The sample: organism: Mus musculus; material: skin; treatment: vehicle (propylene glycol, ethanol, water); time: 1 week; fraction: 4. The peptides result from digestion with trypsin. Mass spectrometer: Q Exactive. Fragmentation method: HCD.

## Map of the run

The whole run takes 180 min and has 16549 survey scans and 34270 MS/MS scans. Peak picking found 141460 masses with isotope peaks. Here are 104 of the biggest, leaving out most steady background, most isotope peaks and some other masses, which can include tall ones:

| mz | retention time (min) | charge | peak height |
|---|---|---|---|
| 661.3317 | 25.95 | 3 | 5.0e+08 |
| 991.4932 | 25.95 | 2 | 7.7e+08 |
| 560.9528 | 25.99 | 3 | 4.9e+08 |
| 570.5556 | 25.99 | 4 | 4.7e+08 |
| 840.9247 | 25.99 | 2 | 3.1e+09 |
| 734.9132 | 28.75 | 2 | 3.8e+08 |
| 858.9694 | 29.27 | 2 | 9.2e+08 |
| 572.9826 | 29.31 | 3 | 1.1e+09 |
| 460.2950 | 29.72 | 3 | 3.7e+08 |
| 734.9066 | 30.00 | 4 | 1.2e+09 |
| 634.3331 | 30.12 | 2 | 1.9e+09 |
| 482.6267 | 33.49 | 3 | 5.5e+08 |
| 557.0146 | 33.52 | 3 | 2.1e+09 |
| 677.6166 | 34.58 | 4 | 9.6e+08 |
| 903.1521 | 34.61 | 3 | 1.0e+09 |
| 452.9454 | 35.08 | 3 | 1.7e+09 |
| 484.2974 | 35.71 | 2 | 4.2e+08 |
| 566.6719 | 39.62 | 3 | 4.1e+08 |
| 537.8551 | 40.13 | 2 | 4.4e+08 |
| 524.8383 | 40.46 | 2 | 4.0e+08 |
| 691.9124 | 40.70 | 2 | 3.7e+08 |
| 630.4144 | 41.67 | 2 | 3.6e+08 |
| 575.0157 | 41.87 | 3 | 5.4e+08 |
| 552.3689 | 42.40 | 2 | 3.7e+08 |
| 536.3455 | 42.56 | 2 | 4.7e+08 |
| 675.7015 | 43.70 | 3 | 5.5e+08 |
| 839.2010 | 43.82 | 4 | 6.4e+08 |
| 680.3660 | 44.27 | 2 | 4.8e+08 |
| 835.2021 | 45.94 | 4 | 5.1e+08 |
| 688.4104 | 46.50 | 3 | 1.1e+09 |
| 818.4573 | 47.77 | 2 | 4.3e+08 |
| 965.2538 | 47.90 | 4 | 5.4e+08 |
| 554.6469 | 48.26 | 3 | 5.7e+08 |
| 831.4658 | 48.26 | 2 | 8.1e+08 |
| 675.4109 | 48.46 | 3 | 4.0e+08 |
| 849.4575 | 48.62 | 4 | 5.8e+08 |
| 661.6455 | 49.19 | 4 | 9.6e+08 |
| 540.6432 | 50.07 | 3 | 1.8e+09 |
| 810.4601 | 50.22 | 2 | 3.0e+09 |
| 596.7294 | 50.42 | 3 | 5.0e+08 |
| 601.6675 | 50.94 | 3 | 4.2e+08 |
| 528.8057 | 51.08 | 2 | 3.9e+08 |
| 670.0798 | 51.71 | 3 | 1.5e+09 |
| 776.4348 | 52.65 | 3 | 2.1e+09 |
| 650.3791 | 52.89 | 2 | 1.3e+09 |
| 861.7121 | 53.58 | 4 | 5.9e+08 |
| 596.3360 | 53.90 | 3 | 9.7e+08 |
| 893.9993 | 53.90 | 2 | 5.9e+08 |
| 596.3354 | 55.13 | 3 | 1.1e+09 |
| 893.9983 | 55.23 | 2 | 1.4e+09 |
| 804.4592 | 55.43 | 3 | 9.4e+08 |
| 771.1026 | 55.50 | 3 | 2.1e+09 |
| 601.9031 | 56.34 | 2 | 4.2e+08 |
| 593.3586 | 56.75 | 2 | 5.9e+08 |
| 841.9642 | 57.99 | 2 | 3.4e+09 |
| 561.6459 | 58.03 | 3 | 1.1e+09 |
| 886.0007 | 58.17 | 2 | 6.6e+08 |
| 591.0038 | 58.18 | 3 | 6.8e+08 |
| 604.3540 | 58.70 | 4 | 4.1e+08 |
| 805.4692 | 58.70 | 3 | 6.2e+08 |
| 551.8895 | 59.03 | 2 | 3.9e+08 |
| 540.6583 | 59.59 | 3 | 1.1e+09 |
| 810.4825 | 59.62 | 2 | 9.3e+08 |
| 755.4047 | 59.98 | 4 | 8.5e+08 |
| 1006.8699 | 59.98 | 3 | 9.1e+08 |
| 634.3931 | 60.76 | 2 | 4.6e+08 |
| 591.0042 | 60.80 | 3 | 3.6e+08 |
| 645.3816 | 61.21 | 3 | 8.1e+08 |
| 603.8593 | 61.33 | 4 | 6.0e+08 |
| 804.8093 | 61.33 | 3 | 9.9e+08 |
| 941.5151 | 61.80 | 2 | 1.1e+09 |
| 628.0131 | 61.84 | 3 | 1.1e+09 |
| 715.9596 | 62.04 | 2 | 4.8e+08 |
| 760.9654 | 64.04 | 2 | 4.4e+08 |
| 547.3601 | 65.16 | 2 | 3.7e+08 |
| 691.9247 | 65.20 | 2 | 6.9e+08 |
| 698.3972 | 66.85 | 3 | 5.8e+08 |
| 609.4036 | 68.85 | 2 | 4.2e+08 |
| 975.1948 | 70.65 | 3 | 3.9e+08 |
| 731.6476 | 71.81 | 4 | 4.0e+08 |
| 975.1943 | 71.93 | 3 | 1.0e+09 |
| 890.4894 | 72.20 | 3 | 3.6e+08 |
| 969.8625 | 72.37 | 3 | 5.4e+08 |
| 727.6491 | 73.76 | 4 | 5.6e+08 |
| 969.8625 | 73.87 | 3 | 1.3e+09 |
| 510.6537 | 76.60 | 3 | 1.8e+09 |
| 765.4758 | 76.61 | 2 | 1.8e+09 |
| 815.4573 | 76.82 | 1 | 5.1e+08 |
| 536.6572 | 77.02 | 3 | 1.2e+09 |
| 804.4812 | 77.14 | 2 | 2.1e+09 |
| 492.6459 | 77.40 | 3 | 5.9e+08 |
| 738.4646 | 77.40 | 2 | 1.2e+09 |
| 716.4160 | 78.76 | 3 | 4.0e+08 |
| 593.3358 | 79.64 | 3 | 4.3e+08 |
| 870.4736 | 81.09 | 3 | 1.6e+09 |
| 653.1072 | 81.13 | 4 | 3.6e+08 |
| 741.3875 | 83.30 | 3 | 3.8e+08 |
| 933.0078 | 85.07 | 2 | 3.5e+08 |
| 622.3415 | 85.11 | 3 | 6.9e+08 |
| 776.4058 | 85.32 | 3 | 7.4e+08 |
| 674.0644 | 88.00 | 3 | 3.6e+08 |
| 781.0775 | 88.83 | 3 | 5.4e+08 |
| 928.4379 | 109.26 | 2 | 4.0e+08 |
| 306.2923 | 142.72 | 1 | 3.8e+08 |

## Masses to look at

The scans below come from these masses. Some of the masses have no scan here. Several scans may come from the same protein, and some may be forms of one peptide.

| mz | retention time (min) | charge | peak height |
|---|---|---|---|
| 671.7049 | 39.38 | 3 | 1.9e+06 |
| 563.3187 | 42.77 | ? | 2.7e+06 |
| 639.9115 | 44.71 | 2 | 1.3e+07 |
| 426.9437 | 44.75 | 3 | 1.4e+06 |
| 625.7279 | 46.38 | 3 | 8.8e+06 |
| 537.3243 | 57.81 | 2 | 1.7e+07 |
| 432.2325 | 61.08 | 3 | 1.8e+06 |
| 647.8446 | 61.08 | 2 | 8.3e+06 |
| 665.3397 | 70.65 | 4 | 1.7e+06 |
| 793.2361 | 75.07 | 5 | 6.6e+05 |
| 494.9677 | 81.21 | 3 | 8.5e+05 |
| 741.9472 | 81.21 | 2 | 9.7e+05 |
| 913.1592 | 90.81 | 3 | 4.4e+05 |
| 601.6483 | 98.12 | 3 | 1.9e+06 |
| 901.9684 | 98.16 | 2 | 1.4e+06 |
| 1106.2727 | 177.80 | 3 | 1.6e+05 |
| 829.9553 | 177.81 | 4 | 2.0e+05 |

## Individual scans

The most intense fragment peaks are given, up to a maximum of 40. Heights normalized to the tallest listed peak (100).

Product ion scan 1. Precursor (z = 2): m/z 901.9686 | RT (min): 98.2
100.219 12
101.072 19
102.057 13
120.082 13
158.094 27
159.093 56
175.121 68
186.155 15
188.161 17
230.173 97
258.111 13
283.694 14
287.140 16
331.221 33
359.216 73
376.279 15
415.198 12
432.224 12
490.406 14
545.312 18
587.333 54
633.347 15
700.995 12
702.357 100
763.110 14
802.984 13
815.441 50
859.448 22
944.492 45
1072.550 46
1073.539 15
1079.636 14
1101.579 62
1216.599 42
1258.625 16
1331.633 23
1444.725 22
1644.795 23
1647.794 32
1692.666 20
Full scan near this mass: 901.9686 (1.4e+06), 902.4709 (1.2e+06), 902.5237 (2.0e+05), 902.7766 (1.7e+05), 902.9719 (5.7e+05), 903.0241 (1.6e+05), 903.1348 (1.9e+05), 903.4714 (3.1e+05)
Top candidate: [+229.1629]-ELDDLEQWIQER - 0.99
Peaks accounted for:
y1: 175.121
y3: 432.224
y4: 545.312
y6: 859.448
y8: 1101.579
y9: 1216.599
y10: 1331.633
y11: 1444.725
b1: 359.216
b3: 587.333
b4: 702.357
b5: 815.441
b6: 944.492
b7: 1072.550
b8: 1258.625
y1-NH3: 158.094
y2-NH3: 287.140
y3-NH3: 415.198
a1: 331.221
int(EQ): 258.111
imm(Q): 101.072
imm(E): 102.057
imm(W): 159.093
intact tag: 230.173

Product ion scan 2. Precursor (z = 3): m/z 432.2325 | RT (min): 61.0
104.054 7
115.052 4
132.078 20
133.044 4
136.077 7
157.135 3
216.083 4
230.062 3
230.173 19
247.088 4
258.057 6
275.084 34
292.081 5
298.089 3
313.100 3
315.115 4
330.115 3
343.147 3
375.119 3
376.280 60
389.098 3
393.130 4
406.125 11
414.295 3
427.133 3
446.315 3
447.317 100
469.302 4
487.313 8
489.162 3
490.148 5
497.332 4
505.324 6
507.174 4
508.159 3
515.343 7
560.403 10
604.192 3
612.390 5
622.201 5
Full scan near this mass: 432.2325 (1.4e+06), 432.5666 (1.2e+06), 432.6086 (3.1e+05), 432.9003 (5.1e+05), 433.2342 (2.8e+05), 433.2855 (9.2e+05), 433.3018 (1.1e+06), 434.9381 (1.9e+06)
Top candidate: NC[+57.0215]MTDLLAK[+229.1629] - 0.99
Peaks accounted for:
y1: 376.280
y2: 447.317
y3: 560.403
b2: 275.084
b3: 406.125
b4: 507.174
b5: 622.201
b2-NH3: 258.057
b3-NH3: 389.098
b4-H2O: 489.162
b4-NH3: 490.148
b5-H2O: 604.192
a2: 247.088
int(C[+57.0215]M): 292.081
int(C[+57.0215]MT-H2O): 375.119
int(C[+57.0215]MT): 393.130
int(C[+57.0215]MTD): 508.159
imm(M): 104.054
imm(C(cam)): 133.044
intact tag: 230.173

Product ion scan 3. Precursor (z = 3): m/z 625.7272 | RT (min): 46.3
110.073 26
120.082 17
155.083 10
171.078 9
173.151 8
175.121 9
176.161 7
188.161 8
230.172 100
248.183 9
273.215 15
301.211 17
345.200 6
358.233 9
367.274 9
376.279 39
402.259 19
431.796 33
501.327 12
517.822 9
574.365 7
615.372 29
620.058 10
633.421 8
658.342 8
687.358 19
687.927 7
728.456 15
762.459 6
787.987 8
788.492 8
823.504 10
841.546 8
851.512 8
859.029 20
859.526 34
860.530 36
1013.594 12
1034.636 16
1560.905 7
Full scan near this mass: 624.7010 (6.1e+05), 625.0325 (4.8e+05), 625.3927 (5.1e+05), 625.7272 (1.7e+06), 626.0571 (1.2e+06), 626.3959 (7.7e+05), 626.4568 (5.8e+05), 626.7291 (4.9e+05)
Top candidate: [+229.1629]-ATVNLLGDEK[+229.1629]K[+229.1629] - 0.99
Peaks accounted for:
y1: 376.279
y2++: 367.274
y3++: 431.796
y5: 1034.636
y5++: 517.822
y6++: 574.365
y8++: 687.927
y10++: 787.987
b1: 301.211
b2: 402.259
b3: 501.327
b4: 615.372
b5: 728.456
b6: 841.546
b8: 1013.594
a1: 273.215
precursor-NH3+++: 620.058
intact tag: 230.172
y10++ isotope: 788.492

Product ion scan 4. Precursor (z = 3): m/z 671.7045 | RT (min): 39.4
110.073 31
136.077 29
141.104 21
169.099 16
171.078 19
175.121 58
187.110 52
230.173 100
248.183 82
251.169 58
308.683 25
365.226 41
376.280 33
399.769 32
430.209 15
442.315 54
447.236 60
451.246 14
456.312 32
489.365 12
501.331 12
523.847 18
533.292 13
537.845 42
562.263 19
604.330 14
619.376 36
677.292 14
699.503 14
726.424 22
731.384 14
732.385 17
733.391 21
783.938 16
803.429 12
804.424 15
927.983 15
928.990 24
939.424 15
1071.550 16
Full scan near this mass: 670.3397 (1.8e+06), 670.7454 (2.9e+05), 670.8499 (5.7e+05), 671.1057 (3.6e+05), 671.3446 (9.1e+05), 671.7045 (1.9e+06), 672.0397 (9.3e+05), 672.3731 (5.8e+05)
Top candidate: [+229.1629]-K[+229.1629]GPGLYYVDDNGTR - 0.99
Peaks accounted for:
y1: 175.121
y4: 447.236
y5: 562.263
y6: 677.292
y8: 939.424
b4++: 399.769
b5++: 456.312
b6++: 537.845
b7++: 619.376
b9++: 726.424
b10++: 783.938
y4-NH3: 430.209
imm(Y): 136.077
intact tag: 230.173

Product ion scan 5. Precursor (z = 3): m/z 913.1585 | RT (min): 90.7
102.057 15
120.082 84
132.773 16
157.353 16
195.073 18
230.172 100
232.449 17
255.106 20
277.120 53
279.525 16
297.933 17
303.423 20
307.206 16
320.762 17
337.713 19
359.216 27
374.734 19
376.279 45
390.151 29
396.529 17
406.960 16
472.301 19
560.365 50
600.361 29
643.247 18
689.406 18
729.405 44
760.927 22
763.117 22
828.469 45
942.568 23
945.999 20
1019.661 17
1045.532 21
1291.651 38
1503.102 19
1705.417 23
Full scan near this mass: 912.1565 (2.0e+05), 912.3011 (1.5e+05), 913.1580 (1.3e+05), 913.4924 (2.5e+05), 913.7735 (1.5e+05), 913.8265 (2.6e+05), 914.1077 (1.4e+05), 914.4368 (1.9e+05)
Top candidate: [+229.1629]-ELQEVITMTSQELEESREK[+229.1629] - 0.90
Peaks accounted for:
y1: 376.279
y4++: 374.734
b1: 359.216
b2: 472.301
b3: 600.361
b4: 729.405
b5: 828.469
imm(E): 102.057
intact tag: 230.172

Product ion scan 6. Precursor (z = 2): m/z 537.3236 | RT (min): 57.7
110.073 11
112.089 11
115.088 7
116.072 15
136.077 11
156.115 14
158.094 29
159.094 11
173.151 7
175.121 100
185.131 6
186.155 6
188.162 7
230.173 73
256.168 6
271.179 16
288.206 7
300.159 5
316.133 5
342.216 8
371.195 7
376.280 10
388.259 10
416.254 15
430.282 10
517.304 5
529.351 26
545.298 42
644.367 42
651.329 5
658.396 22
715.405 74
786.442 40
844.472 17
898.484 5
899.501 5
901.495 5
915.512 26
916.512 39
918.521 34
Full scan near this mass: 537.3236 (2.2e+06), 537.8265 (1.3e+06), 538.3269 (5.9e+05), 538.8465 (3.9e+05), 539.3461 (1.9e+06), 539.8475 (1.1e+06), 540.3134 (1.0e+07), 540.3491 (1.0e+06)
Top candidate: [+229.1629]-WEVAALR - 0.99
Peaks accounted for:
y1: 175.121
y2: 288.206
y4: 430.282
y5: 529.351
y6: 658.396
b1: 416.254
b2: 545.298
b3: 644.367
b4: 715.405
b5: 786.442
y1-NH3: 158.094
y2-NH3: 271.179
y3-NH3: 342.216
a1: 388.259
a2: 517.304
int(AL): 185.131
int(AAL): 256.168
int(EVA): 300.159
int(EVAA): 371.195
imm(R-NH3): 112.089
imm(W): 159.094
intact tag: 230.173

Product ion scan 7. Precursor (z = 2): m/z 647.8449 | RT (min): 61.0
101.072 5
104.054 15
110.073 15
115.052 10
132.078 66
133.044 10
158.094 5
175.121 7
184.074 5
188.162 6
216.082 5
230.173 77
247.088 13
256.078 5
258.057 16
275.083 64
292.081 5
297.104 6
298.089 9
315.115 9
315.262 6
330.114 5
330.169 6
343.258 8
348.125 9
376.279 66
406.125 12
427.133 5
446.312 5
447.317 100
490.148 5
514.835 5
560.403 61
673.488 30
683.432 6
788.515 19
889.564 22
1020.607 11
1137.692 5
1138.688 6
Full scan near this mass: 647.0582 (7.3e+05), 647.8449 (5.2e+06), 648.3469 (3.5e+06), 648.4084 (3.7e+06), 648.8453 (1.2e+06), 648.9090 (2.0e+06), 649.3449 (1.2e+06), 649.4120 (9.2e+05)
Same neutral mass as scan 2, in a different charge state and at about the same time. Recurring here: that scan's b2, b3, y1, y2 and y3.
Top candidate: NC[+57.0215]MTDLLAK[+229.1629] - 0.99
Peaks accounted for:
y1: 376.279
y2: 447.317
y3: 560.403
y4: 673.488
y5: 788.515
y6: 889.564
y7: 1020.607
b2: 275.083
b3: 406.125
b2-NH3: 258.057
b4-NH3: 490.148
a2: 247.088
int(C[+57.0215]M): 292.081
int(MTD-H2O): 330.114
int(TDL): 330.169
int(MTD): 348.125
imm(M): 104.054
imm(C(cam)): 133.044
intact tag: 230.173

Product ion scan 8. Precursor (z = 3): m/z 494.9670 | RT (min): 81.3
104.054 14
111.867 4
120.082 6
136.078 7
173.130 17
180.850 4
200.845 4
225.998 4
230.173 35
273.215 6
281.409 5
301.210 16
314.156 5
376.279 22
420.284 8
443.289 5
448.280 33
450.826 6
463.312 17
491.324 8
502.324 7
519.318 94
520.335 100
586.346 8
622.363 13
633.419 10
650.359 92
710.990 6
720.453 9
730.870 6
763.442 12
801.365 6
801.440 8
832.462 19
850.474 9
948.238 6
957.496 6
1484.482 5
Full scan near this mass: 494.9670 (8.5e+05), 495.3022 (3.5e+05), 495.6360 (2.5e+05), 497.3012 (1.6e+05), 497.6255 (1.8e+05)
Top candidate: [+229.1629]-AFAMLSLGSK[+229.1629] - 0.99
Peaks accounted for:
y1: 376.279
y2: 463.312
y3: 520.335
y4: 633.419
y5: 720.453
b1: 301.210
b2: 448.280
b3: 519.318
b4: 650.359
b5: 763.442
b6: 850.474
y3-H2O: 502.324
b6-H2O: 832.462
a1: 273.215
a2: 420.284
a3: 491.324
a4: 622.363
imm(M): 104.054
imm(F): 120.082
intact tag: 230.173

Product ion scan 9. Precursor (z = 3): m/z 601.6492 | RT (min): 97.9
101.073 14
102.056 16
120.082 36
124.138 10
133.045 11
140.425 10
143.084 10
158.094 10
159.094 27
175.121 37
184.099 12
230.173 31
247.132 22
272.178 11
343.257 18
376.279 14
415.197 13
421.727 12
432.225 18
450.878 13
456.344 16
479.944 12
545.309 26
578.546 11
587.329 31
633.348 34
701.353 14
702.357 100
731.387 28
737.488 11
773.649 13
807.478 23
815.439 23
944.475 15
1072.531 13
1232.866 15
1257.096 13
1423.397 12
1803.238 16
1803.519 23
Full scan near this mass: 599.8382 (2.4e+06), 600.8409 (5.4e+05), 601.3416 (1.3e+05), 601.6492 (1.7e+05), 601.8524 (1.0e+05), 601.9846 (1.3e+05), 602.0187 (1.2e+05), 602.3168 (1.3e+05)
The same neutral mass as scan 1, in a different charge state and at about the same time. Recurring here: that scan's b3, b4, b5, b6, b7, y1, y3 and y4.
Top candidate: [+229.1629]-ELDDLEQWIQER - 0.98
Peaks accounted for:
y1: 175.121
y3: 432.225
y4: 545.309
y5: 731.387
b3: 587.329
b4: 702.357
b5: 815.439
b6: 944.475
b7: 1072.531
y1-NH3: 158.094
y3-NH3: 415.197
imm(Q): 101.073
imm(E): 102.056
imm(W): 159.094
intact tag: 230.173

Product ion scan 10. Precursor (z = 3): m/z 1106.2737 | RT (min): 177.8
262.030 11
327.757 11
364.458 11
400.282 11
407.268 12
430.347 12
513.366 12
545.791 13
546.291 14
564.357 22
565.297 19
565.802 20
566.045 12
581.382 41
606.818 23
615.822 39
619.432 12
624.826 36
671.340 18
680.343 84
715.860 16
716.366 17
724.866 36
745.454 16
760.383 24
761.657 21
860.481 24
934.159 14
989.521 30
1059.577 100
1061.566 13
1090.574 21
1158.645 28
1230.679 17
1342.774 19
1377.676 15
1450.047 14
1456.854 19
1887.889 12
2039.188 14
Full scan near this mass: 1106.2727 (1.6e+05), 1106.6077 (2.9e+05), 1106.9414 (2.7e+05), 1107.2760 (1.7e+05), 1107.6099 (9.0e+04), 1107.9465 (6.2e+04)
Top candidate: [+229.1629]-AVLTMDETGTEAAAATVLLAVPYSMPPIVR - 0.90
Peaks accounted for:
y5: 581.382
y9: 1059.577
y10: 1158.645
y12: 1342.774
b2: 400.282
b3: 513.366
b5: 745.454
b6: 860.481
b7: 989.521
b8: 1090.574
b11: 1377.676
y5-NH3: 564.357
int(PPIV): 407.268

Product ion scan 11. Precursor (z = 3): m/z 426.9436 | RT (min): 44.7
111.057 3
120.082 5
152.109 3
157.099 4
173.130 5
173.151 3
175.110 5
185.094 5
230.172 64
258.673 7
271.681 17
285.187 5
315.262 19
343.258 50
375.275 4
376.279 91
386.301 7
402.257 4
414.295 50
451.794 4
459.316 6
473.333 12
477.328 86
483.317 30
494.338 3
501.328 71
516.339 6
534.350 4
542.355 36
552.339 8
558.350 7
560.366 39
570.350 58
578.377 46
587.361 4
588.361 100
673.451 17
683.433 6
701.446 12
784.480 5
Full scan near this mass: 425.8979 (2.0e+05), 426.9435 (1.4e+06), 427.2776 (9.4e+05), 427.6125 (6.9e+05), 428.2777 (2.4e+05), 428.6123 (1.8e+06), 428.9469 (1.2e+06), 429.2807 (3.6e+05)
Top candidate: [+229.1629]-LASSLTTK[+229.1629] - 0.99
Peaks accounted for:
y1: 376.279
y2: 477.328
y3: 578.377
b1: 343.258
b2: 414.295
b3: 501.328
b4: 588.361
b5: 701.446
y2-H2O: 459.316
y3-H2O: 560.366
y4-H2O: 673.451
b3-H2O: 483.317
b4-H2O: 570.350
b5-H2O: 683.433
b6-H2O: 784.480
a1: 315.262
a2: 386.301
a3: 473.333
intact tag: 230.172

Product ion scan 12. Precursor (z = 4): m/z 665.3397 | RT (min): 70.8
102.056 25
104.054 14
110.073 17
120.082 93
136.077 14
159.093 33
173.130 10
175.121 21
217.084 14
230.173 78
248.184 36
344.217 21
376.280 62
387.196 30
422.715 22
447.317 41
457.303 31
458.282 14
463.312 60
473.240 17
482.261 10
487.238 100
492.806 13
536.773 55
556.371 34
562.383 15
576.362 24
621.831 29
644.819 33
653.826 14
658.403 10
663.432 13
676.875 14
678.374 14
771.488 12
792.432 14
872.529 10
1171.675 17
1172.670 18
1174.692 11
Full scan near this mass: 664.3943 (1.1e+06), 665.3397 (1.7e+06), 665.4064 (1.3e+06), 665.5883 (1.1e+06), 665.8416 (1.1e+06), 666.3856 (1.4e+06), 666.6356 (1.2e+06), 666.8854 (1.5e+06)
Top candidate: [+229.1629]-N[+0.9840]HYQAEVFSVNFAESEEAK[+229.1629] - 0.60; [+229.1629]-NHYQ[+0.9840]AEVFSVNFAESEEAK[+229.1629] - 0.05; something unlisted - 0.35
Localization is not certain.
Peaks accounted for (best match):
y1: 376.280
y2: 447.317
y3: 576.362
y5: 792.432
b2: 482.261
b4++: 387.196
b5++: 422.715
b6++: 487.238
b7++: 536.773
b9++: 653.826
b9-H2O++: 644.819
int(ES): 217.084
imm(E): 102.056
imm(H): 110.073
imm(F): 120.082
imm(Y): 136.077
intact tag: 230.173

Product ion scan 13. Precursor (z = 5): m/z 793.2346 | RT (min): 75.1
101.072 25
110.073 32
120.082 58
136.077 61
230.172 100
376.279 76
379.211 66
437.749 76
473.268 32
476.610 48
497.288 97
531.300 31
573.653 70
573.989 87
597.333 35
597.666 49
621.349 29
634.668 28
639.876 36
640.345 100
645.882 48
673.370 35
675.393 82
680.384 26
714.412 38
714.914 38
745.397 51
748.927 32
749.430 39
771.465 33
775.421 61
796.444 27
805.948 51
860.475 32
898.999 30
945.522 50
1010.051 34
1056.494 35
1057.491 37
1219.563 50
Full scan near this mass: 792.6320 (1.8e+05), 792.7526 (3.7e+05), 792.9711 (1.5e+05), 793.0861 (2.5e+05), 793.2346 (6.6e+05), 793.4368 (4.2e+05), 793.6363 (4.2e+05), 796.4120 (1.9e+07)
Top candidate: [+229.1629]-FLEEAK[+229.1629]NHYQ[+0.9840]AEVFSVNFAESEEAK[+229.1629]K[+229.1629] - 0.45; [+229.1629]-FLEEAK[+229.1629]N[+0.9840]HYQAEVFSVNFAESEEAK[+229.1629]K[+229.1629] - 0.30; something unlisted - 0.25
Localization is not certain.
Peaks accounted for (best match):
y1: 376.279
y7++: 639.876
y8++: 675.393
y9++: 748.927
y10++: 805.948
y12++: 898.999
b7++: 645.882
b8++: 714.412
b8+++: 476.610
b10++: 860.475
b11+++: 597.666
b13++: 1010.051
imm(H): 110.073
imm(F): 120.082
imm(Y): 136.077
intact tag: 230.172
b8++ isotope: 714.914
y9++ isotope: 749.430

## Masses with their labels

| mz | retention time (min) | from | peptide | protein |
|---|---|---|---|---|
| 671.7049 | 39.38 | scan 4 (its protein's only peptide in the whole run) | [+229.1629]-K[+229.1629]GPGLYYVDDNGTR | Psmb8 (rests on one peptide) |
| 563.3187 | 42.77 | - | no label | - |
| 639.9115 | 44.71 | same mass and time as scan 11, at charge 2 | [+229.1629]-LASSLTTK[+229.1629] | Uqcrc2 |
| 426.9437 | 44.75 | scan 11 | [+229.1629]-LASSLTTK[+229.1629] | Uqcrc2 |
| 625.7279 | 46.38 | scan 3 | [+229.1629]-ATVNLLGDEK[+229.1629]K[+229.1629] | Reep5 |
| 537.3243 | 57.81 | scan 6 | [+229.1629]-WEVAALR | Uqcrc2 |
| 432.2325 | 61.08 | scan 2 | NC[+57.0215]MTDLLAK[+229.1629] | Reep5 |
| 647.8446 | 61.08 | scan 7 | NC[+57.0215]MTDLLAK[+229.1629] | Reep5 |
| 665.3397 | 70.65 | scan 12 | [+229.1629]-N[+0.9840]HYQAEVFSVNFAESEEAK[+229.1629] (uncertain) | Serpina1a (or a close relative), if the peptide is right |
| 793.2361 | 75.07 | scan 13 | [+229.1629]-FLEEAK[+229.1629]NHYQ[+0.9840]AEVFSVNFAESEEAK[+229.1629]K[+229.1629] (only a guess) | Serpina1a (or a close relative), if the peptide is right |
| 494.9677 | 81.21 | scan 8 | [+229.1629]-AFAMLSLGSK[+229.1629] | Serpina1a (or a close relative) |
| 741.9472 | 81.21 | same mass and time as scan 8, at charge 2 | [+229.1629]-AFAMLSLGSK[+229.1629] | Serpina1a (or a close relative) |
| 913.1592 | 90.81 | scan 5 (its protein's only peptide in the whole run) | [+229.1629]-ELQEVITMTSQELEESREK[+229.1629] | Golga3 (rests on one peptide) |
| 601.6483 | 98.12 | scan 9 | [+229.1629]-ELDDLEQWIQER | Sptbn2 |
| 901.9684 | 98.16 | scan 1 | [+229.1629]-ELDDLEQWIQER | Sptbn2 |
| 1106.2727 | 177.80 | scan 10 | [+229.1629]-AVLTMDETGTEAAAATVLLAVPYSMPPIVR | a variant or close relative of Serpina1a |
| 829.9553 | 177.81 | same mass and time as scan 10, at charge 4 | [+229.1629]-AVLTMDETGTEAAAATVLLAVPYSMPPIVR | a variant or close relative of Serpina1a |

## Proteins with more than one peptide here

- Scans 2, 3 and 7: 2 peptides of Receptor expression-enhancing protein (Reep5, G3X8R0, Mus musculus). These scans cover residues 17-25 and 177-187 of its 189 residues.
- Scans 6 and 11: 2 peptides of Cytochrome b-c1 complex subunit 2, mitochondrial (Uqcrc2, Q9DB77, Mus musculus). These scans cover residues 85-92 and 149-155 of its 453 residues.
- Scans 8 and 10: 2 peptides of Alpha-1-antitrypsin 1-1 (Serpina1a, P07758, Mus musculus) or of its close relatives. Scans 12 and 13 may belong here too.